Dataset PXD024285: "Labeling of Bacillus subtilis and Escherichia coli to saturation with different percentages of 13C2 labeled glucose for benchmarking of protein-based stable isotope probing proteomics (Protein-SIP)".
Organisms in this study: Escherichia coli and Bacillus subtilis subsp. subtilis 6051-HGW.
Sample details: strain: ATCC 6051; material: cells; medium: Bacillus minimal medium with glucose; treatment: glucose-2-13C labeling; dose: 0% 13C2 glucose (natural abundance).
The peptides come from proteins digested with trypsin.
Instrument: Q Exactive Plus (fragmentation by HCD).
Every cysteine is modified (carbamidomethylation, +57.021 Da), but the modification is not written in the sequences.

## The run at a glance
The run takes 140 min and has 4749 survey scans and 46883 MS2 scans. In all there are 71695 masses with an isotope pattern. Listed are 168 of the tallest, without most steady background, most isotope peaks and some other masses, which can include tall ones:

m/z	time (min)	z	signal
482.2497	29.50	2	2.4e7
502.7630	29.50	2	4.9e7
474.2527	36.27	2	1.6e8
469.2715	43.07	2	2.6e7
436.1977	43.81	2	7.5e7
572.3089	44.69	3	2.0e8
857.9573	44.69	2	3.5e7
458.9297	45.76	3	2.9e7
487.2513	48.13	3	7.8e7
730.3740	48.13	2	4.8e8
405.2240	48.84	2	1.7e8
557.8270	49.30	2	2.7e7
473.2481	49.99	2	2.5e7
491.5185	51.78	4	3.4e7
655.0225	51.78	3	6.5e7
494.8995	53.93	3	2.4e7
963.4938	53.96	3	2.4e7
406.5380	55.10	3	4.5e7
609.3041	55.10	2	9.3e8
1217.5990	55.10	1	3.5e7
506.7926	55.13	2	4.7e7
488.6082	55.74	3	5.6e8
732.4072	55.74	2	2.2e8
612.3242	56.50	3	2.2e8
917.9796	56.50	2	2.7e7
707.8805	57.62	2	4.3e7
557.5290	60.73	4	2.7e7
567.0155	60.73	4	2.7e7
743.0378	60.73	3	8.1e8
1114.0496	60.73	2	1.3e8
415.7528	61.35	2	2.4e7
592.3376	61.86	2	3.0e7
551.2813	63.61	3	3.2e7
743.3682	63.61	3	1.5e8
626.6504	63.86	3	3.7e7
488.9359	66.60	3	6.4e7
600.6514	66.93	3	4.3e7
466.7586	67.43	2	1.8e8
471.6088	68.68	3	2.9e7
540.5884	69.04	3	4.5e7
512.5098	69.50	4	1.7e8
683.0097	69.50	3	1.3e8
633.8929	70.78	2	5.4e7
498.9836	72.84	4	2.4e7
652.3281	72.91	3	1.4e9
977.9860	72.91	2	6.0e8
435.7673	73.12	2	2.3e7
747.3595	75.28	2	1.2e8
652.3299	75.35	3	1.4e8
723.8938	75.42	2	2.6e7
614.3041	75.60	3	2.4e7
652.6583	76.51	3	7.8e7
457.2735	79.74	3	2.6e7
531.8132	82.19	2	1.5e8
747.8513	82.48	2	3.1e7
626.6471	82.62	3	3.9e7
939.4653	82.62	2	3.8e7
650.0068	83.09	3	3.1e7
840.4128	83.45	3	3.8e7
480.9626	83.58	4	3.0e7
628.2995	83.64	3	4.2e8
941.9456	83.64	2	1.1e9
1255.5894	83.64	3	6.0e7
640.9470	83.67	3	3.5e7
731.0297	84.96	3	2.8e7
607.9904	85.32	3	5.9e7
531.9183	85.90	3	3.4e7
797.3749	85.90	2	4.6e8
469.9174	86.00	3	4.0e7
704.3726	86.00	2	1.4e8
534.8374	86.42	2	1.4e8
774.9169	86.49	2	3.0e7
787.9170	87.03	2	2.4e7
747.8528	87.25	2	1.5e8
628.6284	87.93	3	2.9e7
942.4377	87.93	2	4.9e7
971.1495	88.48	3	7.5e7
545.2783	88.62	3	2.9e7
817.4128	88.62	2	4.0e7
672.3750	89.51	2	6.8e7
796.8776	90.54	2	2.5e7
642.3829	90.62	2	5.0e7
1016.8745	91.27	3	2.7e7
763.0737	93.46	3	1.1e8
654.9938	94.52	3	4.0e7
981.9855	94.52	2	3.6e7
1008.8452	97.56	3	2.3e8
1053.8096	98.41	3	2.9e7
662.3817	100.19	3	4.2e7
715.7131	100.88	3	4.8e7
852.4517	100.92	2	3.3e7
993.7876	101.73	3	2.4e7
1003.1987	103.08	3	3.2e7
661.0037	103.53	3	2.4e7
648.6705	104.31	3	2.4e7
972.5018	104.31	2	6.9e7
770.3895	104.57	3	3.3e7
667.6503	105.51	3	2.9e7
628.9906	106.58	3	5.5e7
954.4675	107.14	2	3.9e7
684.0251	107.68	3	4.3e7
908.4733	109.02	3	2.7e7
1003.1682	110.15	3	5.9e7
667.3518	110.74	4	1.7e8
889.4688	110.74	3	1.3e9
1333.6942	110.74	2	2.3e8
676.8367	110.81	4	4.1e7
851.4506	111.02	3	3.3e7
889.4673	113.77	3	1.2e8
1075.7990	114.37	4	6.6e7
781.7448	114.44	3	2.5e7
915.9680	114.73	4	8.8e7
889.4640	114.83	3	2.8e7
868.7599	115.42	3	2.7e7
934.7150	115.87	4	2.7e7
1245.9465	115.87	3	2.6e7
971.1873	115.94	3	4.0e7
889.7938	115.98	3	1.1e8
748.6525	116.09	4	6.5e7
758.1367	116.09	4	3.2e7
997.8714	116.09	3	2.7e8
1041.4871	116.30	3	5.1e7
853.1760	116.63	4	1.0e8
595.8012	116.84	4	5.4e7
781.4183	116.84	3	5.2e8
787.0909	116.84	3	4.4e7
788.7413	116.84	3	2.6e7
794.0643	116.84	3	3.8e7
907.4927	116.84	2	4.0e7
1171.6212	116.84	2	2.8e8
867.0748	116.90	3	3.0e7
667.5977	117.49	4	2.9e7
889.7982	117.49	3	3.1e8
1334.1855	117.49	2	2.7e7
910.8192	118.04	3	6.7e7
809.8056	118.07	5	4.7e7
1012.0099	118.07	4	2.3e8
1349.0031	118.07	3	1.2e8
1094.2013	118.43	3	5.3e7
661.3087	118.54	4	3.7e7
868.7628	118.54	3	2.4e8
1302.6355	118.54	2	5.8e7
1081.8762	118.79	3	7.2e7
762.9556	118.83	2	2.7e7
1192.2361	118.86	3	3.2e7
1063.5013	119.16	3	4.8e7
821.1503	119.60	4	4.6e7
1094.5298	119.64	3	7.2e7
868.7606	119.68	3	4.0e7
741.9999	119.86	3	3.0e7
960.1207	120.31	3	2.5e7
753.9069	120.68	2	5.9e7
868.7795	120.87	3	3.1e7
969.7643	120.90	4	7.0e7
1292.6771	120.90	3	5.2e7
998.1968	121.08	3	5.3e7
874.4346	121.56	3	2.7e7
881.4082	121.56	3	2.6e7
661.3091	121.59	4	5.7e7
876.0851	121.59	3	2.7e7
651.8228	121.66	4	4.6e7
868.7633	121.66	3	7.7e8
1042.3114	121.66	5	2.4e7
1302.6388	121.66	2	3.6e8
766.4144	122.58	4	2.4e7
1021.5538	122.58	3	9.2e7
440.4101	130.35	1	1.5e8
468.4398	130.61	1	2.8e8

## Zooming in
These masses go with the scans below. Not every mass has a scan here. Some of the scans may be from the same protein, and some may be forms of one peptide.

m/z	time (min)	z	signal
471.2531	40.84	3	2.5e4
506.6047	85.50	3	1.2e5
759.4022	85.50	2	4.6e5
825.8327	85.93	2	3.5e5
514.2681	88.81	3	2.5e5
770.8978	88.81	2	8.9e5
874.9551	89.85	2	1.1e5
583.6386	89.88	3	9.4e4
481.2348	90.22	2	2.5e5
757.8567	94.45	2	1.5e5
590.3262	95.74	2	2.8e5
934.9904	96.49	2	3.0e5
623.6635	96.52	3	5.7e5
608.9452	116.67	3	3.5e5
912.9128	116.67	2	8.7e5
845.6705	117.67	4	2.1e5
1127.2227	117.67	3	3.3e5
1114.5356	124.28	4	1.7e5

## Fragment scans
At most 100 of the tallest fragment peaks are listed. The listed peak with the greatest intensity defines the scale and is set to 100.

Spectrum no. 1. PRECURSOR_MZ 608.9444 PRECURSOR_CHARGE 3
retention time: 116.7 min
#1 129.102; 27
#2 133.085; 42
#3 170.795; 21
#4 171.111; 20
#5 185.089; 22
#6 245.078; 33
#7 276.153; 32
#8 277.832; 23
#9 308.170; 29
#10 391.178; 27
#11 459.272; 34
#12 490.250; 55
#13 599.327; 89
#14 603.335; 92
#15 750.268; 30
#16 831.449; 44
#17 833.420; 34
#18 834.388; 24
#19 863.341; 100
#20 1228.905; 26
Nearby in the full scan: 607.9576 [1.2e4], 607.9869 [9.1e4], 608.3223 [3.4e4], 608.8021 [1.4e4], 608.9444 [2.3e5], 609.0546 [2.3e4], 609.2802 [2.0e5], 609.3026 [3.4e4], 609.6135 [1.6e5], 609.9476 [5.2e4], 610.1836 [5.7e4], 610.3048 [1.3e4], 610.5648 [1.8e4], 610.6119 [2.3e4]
Putative peptide: DPGSYDDIMDILVDEK (probable)
Assigned peaks:
* 276.153 = y(2)
* 391.178 = y(3)
* 490.250 = y(4)
* 603.335 = y(5)
* 831.449 = y(7)
* 750.268 = b(7)
* 863.341 = b(8)
* 129.102 = y(1)-H2O
* 185.089 = a(2)
* 245.078 = int. DE

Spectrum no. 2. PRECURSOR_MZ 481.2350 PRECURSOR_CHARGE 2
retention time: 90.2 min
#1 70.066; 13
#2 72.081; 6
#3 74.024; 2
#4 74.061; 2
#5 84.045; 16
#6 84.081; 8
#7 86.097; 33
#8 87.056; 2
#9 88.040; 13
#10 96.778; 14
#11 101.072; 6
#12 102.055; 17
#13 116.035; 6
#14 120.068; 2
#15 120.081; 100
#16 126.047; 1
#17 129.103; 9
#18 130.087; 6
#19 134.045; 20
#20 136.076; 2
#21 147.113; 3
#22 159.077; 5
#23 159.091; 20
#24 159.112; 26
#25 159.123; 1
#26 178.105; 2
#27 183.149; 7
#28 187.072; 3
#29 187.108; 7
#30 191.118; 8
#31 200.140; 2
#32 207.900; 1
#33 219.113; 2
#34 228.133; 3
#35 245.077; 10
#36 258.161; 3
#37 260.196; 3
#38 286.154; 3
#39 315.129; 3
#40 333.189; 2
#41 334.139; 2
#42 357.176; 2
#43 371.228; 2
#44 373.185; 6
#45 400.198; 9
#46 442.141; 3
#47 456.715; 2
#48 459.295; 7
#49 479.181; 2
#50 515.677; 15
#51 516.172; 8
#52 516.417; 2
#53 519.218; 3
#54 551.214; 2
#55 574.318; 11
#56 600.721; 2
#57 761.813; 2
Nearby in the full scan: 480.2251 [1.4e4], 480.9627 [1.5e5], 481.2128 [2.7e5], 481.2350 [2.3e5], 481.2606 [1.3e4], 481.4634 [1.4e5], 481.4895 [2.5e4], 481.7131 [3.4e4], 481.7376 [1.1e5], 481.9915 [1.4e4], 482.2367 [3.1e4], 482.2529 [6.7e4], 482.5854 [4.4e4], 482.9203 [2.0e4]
Putative peptide: SVWVNLED (favoured)
Assigned peaks:
* 134.045 = y(1)
* 187.108 = b(2)
* 373.185 = b(3)
* 116.035 = y(1)-H2O
* 245.077 = y(2)-H2O
* 159.112 = a(2)
* 357.176 = int. NLE
* 400.198 = int. WVN
* 72.081 = immonium V
* 84.045 = immonium E-H2O
* 86.097 = immonium L/I
* 87.056 = immonium N
* 88.040 = immonium D
* 102.055 = immonium E
* 159.091 = immonium W

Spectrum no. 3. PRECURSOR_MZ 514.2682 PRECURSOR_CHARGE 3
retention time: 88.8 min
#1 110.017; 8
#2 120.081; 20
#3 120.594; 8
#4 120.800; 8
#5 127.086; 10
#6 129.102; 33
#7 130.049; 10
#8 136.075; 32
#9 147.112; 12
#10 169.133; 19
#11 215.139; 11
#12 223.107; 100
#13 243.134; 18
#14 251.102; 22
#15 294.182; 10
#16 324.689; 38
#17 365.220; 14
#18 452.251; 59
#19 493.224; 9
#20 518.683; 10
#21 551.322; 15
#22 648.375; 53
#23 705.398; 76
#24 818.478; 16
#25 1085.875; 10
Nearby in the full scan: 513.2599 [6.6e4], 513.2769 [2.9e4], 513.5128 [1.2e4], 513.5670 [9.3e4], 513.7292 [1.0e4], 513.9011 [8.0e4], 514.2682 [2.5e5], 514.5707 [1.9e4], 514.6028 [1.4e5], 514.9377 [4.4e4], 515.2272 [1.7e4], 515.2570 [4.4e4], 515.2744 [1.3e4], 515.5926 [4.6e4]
Putative peptide: SYLETELGPVSAFK (secure)
Assigned peaks:
* 147.112 = y(1)
* 294.182 = y(2)
* 365.220 = y(3)
* 452.251 = y(4)
* 551.322 = y(5)
* 648.375 = y(6)
* 324.689 = y(6)++
* 705.398 = y(7)
* 818.478 = y(8)
* 251.102 = b(2)
* 493.224 = b(4)
* 129.102 = y(1)-H2O
* 223.107 = a(2)
* 215.139 = int. LE-CO
* 243.134 = int. LE
* 120.081 = immonium F
* 136.075 = immonium Y

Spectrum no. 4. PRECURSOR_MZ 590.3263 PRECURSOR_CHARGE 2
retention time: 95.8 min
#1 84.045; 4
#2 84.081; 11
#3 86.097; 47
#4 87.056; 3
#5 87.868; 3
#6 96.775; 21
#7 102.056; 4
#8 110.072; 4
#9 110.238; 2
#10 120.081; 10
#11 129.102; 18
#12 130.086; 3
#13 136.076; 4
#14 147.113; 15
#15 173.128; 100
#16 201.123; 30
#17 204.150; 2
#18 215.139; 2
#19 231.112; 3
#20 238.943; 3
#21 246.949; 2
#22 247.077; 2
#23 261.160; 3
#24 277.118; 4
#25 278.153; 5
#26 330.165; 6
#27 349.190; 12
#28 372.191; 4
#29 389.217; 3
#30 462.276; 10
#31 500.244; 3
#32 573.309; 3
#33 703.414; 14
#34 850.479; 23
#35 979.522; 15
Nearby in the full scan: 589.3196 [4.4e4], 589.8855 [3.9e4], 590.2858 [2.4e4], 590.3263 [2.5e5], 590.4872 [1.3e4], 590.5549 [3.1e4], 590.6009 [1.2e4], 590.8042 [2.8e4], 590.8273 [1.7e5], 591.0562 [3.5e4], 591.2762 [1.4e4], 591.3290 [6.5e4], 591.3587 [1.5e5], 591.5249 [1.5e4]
Putative peptide: SLEFLQIAMK (secure)
Assigned peaks:
* 147.113 = y(1)
* 278.153 = y(2)
* 349.190 = y(3)
* 462.276 = y(4)
* 703.414 = y(6)
* 850.479 = y(7)
* 979.522 = y(8)
* 201.123 = b(2)
* 330.165 = b(3)
* 129.102 = y(1)-H2O
* 130.086 = y(1)-NH3
* 573.309 = y(5)-NH3
* 173.128 = a(2)
* 261.160 = int. FL
* 277.118 = int. EF
* 389.217 = int. FLQ
* 84.045 = immonium E-H2O
* 84.081 = immonium K-NH3
* 86.097 = immonium L/I
* 102.056 = immonium E
* 120.081 = immonium F

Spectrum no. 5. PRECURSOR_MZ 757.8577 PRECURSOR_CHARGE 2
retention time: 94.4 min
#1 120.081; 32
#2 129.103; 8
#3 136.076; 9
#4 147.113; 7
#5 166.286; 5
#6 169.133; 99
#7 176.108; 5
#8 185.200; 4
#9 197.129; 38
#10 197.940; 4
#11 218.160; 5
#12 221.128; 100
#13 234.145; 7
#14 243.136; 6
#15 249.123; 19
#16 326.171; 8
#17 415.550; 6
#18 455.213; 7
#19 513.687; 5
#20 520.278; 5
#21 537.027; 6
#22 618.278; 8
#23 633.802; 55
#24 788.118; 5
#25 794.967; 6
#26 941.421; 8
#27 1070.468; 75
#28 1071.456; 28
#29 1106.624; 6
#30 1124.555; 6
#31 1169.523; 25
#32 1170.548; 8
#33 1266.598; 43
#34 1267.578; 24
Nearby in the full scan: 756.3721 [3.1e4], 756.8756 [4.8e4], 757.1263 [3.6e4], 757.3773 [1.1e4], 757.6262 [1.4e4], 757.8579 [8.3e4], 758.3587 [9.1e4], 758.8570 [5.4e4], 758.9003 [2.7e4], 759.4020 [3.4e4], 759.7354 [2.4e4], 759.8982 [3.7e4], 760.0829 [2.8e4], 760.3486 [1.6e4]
Putative peptide: TFPVEEYEEMLK (secure)
Assigned peaks:
* 147.113 = y(1)
* 520.278 = y(4)
* 941.421 = y(7)
* 1070.468 = y(8)
* 1169.523 = y(9)
* 1266.598 = y(10)
* 633.802 = y(10)++
* 249.123 = b(2)
* 129.103 = y(1)-H2O
* 221.128 = a(2)
* 169.133 = int. PV-CO
* 197.129 = int. PV
* 326.171 = int. PVE
* 455.213 = int. PVEE
* 618.278 = int. PVEEY
* 120.081 = immonium F
* 136.076 = immonium Y

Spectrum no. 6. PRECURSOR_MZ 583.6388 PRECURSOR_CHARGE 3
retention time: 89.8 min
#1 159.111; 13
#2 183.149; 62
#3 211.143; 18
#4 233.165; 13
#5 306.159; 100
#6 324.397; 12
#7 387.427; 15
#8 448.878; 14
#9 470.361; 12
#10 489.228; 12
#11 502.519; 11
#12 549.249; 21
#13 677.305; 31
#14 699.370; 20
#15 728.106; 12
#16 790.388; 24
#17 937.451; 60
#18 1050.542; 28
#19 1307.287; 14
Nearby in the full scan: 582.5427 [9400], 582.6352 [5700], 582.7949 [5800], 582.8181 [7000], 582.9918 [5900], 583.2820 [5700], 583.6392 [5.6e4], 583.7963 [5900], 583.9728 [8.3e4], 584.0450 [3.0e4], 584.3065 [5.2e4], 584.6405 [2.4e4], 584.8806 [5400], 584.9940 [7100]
Putative peptide: VSSSQPILFLQQDMR (secure)
Assigned peaks:
* 306.159 = y(2)
* 549.249 = y(4)
* 677.305 = y(5)
* 790.388 = y(6)
* 937.451 = y(7)
* 1050.542 = y(8)
* 489.228 = b(5)
* 699.370 = b(7)
* 159.111 = a(2)
* 183.149 = int. PI-CO
* 211.143 = int. PI

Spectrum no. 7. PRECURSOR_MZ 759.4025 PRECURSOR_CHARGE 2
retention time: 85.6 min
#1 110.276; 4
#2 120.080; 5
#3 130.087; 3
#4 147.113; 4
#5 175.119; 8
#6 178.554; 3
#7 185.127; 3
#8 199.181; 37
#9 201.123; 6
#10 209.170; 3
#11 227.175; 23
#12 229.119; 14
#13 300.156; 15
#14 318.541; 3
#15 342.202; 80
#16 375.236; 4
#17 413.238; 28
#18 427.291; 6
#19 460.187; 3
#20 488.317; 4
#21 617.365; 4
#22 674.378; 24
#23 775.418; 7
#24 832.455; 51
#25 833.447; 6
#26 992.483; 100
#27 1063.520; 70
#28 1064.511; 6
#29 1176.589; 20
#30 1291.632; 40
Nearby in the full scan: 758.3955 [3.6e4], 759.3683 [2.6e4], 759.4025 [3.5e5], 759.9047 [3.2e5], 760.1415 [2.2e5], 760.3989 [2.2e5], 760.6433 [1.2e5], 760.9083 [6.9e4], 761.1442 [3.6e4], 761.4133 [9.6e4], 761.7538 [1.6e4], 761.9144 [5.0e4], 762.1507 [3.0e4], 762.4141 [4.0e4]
Putative peptide: ILDLACGTGEISIR (secure)
Assigned peaks:
* 175.119 = y(1)
* 375.236 = y(3)
* 488.317 = y(4)
* 617.365 = y(5)
* 674.378 = y(6)
* 775.418 = y(7)
* 832.455 = y(8)
* 992.483 = y(9)
* 1063.520 = y(10)
* 1176.589 = y(11)
* 1291.632 = y(12)
* 227.175 = b(2)
* 342.202 = b(3)
* 199.181 = a(2)
* 185.127 = int. LA
* 201.123 = int. IS
* 229.119 = int. LD
* 300.156 = int. DLA
* 413.238 = int. LDLA
* 460.187 = int. DLAC

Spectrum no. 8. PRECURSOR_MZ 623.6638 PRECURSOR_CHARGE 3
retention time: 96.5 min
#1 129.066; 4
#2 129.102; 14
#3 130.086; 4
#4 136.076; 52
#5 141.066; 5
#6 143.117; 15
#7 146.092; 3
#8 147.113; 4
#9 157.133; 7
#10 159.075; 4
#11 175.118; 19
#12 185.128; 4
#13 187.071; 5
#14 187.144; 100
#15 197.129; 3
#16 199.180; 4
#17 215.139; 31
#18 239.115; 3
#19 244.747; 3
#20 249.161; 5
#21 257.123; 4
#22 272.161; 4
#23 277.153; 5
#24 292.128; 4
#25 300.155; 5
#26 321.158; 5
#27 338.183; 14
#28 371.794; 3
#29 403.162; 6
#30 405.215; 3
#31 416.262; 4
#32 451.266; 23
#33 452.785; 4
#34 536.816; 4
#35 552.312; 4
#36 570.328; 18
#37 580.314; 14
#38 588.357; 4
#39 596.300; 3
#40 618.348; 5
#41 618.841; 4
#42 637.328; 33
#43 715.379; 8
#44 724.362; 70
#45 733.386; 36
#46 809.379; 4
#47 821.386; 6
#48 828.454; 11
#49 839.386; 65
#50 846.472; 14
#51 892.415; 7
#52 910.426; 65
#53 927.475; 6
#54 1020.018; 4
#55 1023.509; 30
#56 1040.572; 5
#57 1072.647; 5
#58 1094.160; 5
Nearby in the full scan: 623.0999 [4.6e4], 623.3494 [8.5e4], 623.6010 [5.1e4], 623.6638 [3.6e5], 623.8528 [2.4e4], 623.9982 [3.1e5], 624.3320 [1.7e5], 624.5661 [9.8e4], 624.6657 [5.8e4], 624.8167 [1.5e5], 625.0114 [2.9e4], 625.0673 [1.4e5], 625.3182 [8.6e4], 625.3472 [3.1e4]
Putative peptide: TLVQQYLLADSGELYR (secure)
Assigned peaks:
* 175.118 = y(1)
* 338.183 = y(2)
* 451.266 = y(3)
* 580.314 = y(4)
* 637.328 = y(5)
* 724.362 = y(6)
* 839.386 = y(7)
* 910.426 = y(8)
* 1023.509 = y(9)
* 215.139 = b(2)
* 570.328 = b(5)
* 733.386 = b(6)
* 846.472 = b(7)
* 321.158 = y(2)-NH3
* 821.386 = y(7)-H2O
* 892.415 = y(8)-H2O
* 197.129 = b(2)-H2O
* 552.312 = b(5)-H2O
* 715.379 = b(6)-H2O
* 828.454 = b(7)-H2O
* 187.144 = a(2)
* 157.133 = int. LA-CO
* 159.075 = int. AD-CO
* 185.128 = int. LA
* 187.071 = int. AD
* 249.161 = int. YL-CO
* 257.123 = int. QQ
* 277.153 = int. YL
* 292.128 = int. QY
* 300.155 = int. LAD
* 405.215 = int. QYL
* 136.076 = immonium Y

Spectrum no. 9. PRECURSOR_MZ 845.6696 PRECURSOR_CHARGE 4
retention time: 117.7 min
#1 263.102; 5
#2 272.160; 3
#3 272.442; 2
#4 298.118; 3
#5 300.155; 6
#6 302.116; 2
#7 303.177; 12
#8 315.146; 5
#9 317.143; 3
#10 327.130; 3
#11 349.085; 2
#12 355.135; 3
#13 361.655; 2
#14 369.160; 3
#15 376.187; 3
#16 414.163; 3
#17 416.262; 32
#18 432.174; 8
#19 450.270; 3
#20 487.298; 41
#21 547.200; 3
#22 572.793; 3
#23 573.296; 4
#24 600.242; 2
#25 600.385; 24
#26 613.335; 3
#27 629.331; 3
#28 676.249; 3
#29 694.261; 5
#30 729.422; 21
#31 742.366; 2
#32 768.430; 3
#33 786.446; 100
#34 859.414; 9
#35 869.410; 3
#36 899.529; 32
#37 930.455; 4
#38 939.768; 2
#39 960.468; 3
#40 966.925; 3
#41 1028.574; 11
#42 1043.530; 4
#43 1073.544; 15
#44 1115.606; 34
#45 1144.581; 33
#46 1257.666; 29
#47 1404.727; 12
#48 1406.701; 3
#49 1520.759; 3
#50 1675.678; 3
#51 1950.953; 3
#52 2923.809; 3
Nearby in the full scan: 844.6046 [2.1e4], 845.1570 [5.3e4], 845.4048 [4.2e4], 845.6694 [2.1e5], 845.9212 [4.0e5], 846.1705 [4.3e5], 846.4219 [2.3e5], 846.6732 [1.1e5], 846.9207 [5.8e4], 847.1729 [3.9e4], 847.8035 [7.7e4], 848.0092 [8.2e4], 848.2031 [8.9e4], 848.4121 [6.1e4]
Putative peptide: TLGFFEHQLALFDSQTDWQSEIGELALQR (secure)
Assigned peaks:
* 303.177 = y(2)
* 416.262 = y(3)
* 487.298 = y(4)
* 600.385 = y(5)
* 729.422 = y(6)
* 786.446 = y(7)
* 899.529 = y(8)
* 450.270 = y(8)++
* 1028.574 = y(9)
* 1115.606 = y(10)
* 272.160 = b(3)
* 960.468 = b(8)
* 1073.544 = b(9)
* 1144.581 = b(10)
* 572.793 = b(10)++
* 1257.666 = b(11)
* 629.331 = b(11)++
* 1404.727 = b(12)
* 768.430 = y(7)-H2O
* 613.335 = y(11)-H2O++
* 859.414 = b(15)-NH3++
* 263.102 = int. FD
* 300.155 = int. EIG
* 302.116 = int. DW
* 315.146 = int. WQ
* 317.143 = int. SQT
* 376.187 = int. LFD
* 432.174 = int. DSQT
* 573.296 = b(10)++ 13C

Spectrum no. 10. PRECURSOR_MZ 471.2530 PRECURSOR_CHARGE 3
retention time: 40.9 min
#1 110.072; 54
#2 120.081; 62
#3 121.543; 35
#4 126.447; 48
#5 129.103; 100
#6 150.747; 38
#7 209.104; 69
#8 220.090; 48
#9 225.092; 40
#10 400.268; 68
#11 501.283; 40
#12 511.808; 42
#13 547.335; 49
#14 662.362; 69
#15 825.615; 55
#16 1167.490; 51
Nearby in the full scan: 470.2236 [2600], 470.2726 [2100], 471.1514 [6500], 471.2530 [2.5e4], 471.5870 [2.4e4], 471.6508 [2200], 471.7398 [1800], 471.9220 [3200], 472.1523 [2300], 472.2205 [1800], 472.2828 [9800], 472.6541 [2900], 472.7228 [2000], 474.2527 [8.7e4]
Putative peptide: AHQTALQDFPKR (probable)
Assigned peaks:
* 400.268 = y(3)
* 547.335 = y(4)
* 662.362 = y(5)
* 209.104 = b(2)
* 110.072 = immonium H
* 120.081 = immonium F

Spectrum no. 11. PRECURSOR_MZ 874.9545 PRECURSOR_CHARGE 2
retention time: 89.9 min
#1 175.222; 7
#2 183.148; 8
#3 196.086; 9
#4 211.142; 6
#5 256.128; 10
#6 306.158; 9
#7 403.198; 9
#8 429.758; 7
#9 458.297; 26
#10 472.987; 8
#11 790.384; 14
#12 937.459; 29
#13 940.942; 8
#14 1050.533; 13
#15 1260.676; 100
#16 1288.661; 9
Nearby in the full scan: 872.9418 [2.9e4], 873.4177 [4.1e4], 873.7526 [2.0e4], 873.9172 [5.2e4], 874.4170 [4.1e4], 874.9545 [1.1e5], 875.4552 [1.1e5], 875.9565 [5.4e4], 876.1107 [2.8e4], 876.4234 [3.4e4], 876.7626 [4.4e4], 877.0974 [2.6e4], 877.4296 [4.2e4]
Same neutral mass as scan 6, in a different charge state and at about the same time. Shared peaks include scan 6's y(2), y(6), y(7) and y(8).
Putative peptide: VSSSQPILFLQQDMR (probable)
Assigned peaks:
* 306.158 = y(2)
* 790.384 = y(6)
* 937.459 = y(7)
* 1050.533 = y(8)
* 1260.676 = y(10)
* 256.128 = b(3)-H2O
* 183.148 = int. PI-CO
* 211.142 = int. PI

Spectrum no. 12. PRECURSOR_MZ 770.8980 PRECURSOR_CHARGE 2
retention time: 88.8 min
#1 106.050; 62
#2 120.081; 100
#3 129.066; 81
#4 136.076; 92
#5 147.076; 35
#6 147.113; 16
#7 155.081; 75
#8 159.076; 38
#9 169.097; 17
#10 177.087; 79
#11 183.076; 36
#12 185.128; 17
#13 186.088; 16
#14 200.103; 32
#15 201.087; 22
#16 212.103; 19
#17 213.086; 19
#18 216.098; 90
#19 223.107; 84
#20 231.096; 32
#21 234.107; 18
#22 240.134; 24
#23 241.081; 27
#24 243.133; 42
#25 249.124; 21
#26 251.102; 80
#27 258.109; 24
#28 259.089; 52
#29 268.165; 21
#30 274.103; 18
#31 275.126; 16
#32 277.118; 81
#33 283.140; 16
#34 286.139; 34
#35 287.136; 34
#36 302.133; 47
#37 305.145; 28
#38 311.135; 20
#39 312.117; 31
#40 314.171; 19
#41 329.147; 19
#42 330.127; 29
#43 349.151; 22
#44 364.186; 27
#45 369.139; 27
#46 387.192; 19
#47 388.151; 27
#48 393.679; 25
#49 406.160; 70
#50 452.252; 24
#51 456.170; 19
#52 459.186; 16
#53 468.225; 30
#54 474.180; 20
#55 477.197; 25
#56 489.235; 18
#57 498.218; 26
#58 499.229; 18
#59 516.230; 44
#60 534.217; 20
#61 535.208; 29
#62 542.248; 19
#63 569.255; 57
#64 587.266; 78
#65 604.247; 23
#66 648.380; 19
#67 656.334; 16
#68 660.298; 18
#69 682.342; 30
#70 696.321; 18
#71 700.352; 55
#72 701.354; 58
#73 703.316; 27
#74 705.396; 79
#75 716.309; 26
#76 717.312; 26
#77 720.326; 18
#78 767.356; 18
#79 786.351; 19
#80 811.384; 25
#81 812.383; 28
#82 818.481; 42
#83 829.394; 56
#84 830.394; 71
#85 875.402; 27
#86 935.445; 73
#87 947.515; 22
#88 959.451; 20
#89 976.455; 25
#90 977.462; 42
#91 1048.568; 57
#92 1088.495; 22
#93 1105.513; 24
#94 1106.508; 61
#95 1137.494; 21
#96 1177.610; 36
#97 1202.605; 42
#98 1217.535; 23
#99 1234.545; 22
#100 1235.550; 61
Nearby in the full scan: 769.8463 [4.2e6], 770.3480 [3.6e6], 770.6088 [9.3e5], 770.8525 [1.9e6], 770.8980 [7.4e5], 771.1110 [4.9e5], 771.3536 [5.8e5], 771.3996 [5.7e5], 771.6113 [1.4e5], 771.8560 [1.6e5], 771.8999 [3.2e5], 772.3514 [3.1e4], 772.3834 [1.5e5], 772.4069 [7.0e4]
The same neutral mass as scan 3, at another charge and at about the same time. Shared peaks include that scan's b(2), y(1), y(4), y(6), y(7) and y(8).
Putative peptide: SYLETELGPVSAFK (secure)
Assigned peaks:
* 147.113 = y(1)
* 452.252 = y(4)
* 648.380 = y(6)
* 705.396 = y(7)
* 818.481 = y(8)
* 947.515 = y(9)
* 1048.568 = y(10)
* 1177.610 = y(11)
* 251.102 = b(2)
* 364.186 = b(3)
* 875.402 = b(8)-H2O
* 223.107 = a(2)
* 120.081 = immonium F
* 136.076 = immonium Y
Likely interfering peptide: LGDTEALEFEEAGAS (2+, m/z 769.85): y(1) 106.050, y(2) 177.087, y(3) 234.107, b(3) 286.139, y(4) 305.145, b(5) 516.230, b(6) 587.266, b(7) 700.352, b(8) 829.394, b(10) 1105.513, b(11) 1234.545

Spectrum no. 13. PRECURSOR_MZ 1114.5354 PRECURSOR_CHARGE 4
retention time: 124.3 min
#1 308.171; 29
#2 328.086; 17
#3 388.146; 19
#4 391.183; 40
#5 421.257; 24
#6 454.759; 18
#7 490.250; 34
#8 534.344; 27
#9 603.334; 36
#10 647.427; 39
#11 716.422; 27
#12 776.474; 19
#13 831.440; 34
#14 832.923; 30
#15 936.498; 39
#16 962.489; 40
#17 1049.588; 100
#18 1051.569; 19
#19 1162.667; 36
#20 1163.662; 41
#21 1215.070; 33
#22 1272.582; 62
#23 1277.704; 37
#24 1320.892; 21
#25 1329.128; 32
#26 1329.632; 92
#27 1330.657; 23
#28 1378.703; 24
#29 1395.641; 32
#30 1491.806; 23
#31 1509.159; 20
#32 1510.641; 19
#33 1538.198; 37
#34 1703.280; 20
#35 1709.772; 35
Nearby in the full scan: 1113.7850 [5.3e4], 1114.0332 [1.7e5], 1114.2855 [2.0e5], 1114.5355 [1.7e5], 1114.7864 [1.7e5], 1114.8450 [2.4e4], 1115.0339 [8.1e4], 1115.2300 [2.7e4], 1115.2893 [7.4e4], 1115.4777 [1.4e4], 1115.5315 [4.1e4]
Putative peptide: IGHLLIECILDTGNDMIDGFIMRDPGSYDDIMDILVDEK at M+3 (secure)
Assigned peaks:
* 391.183 = y(3)
* 490.250 = y(4)
* 603.334 = y(5)
* 716.422 = y(6)
* 831.440 = y(7)
* 962.489 = y(8)
* 1709.772 = y(15)
* 1215.070 = y(21)++
* 1272.582 = y(22)++
* 1329.128 = y(23)++
* 1509.159 = y(26)++
* 308.171 = b(3)
* 421.257 = b(4)
* 534.344 = b(5)
* 647.427 = b(6)
* 776.474 = b(7)
* 936.498 = b(8)
* 1049.588 = b(9)
* 1162.667 = b(10)
* 1277.704 = b(11)
* 832.923 = b(15)++
* 388.146 = int. DTGN
* 1163.662 = b(10) 13C
* 1329.632 = y(23)++ 13C

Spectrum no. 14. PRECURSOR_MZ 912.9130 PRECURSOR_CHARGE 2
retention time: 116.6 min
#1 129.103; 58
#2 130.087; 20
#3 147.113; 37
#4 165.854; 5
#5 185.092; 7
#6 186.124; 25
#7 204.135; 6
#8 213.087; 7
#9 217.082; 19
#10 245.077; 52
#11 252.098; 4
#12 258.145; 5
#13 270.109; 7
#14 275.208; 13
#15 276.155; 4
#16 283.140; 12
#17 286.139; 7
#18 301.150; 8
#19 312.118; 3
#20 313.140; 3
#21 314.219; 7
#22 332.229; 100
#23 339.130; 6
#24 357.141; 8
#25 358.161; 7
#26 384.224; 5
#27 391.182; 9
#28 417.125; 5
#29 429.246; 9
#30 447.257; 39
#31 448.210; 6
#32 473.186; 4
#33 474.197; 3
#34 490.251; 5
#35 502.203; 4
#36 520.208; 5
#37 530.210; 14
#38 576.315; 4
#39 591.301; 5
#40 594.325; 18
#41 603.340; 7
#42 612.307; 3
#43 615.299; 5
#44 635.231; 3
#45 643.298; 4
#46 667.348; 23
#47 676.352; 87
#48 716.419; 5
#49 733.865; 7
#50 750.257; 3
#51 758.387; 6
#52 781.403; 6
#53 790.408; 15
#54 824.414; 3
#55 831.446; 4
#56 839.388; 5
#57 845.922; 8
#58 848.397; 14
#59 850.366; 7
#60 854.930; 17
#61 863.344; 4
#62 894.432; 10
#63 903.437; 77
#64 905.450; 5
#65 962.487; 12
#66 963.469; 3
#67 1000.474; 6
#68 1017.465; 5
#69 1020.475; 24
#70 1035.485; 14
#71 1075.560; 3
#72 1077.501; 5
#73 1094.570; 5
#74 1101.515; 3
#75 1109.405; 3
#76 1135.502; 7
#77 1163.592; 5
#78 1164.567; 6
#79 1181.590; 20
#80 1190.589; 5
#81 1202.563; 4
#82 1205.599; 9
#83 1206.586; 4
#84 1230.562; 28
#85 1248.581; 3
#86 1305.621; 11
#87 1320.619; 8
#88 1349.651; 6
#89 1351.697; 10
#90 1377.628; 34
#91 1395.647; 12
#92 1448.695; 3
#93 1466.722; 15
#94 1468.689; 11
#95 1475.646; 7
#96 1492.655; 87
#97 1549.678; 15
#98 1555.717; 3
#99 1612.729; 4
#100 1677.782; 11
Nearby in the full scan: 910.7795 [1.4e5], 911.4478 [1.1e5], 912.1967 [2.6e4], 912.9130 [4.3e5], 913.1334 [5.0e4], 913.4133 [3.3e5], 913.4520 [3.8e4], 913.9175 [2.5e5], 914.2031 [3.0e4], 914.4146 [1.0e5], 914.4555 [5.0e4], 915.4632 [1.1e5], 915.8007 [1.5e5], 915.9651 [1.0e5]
Same neutral mass as scan 1, at another charge and at about the same time. The peaks in common include scan 1's b(7), b(8), y(2), y(3), y(4), y(5) and y(7).
Putative peptide: DPGSYDDIMDILVDEK (secure)
Assigned peaks:
* 147.113 = y(1)
* 276.155 = y(2)
* 391.182 = y(3)
* 490.251 = y(4)
* 603.340 = y(5)
* 716.419 = y(6)
* 831.446 = y(7)
* 962.487 = y(8)
* 1075.560 = y(9)
* 1190.589 = y(10)
* 1305.621 = y(11)
* 1468.689 = y(12)
* 1555.717 = y(13)
* 1612.729 = y(14)
* 213.087 = b(2)
* 270.109 = b(3)
* 357.141 = b(4)
* 520.208 = b(5)
* 635.231 = b(6)
* 750.257 = b(7)
* 863.344 = b(8)
* 1109.405 = b(10)
* 1549.678 = b(14)
* 129.103 = y(1)-H2O
* 130.087 = y(1)-NH3
* 258.145 = y(2)-H2O
* 252.098 = b(3)-H2O
* 339.130 = b(4)-H2O
* 185.092 = a(2)

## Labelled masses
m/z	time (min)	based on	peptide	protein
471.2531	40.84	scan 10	AHQTALQDFPKR	yutE
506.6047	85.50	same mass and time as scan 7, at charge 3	ILDLACGTGEISIR	yqeM
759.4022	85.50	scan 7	ILDLACGTGEISIR	yqeM
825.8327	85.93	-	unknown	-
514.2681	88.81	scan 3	SYLETELGPVSAFK	yutE
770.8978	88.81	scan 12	SYLETELGPVSAFK	yutE
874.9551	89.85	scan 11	VSSSQPILFLQQDMR	yqeM
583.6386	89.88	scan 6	VSSSQPILFLQQDMR	yqeM
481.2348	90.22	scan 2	SVWVNLED (uncertain)	dhaS, if the peptide is right
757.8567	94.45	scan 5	TFPVEEYEEMLK	yqeM
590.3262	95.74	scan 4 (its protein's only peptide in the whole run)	SLEFLQIAMK	comZ (rests on one peptide)
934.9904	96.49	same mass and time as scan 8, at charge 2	TLVQQYLLADSGELYR	yutE
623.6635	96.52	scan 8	TLVQQYLLADSGELYR	yutE
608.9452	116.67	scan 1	DPGSYDDIMDILVDEK	yutE
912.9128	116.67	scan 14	DPGSYDDIMDILVDEK	yutE
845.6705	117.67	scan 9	TLGFFEHQLALFDSQTDWQSEIGELALQR	yutE
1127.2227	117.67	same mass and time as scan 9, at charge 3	TLGFFEHQLALFDSQTDWQSEIGELALQR	yutE
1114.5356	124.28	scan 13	IGHLLIECILDTGNDMIDGFIMRDPGSYDDIMDILVDEK at M+3	yutE

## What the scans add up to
- Scans 1, 3, 8, 9, 10, 12, 13 and 14: 6 peptides of Putative RNase YutE (yutE, O32126). These scans cover residues 12-79, 98-113, 117-128 and 131-144 of its 144 residues.
- Scans 5, 6, 7 and 11: 3 peptides of Putative methyltransferase YqeM (yqeM, P54458). These scans cover residues 36-49, 74-88 and 199-210 of its 247 residues.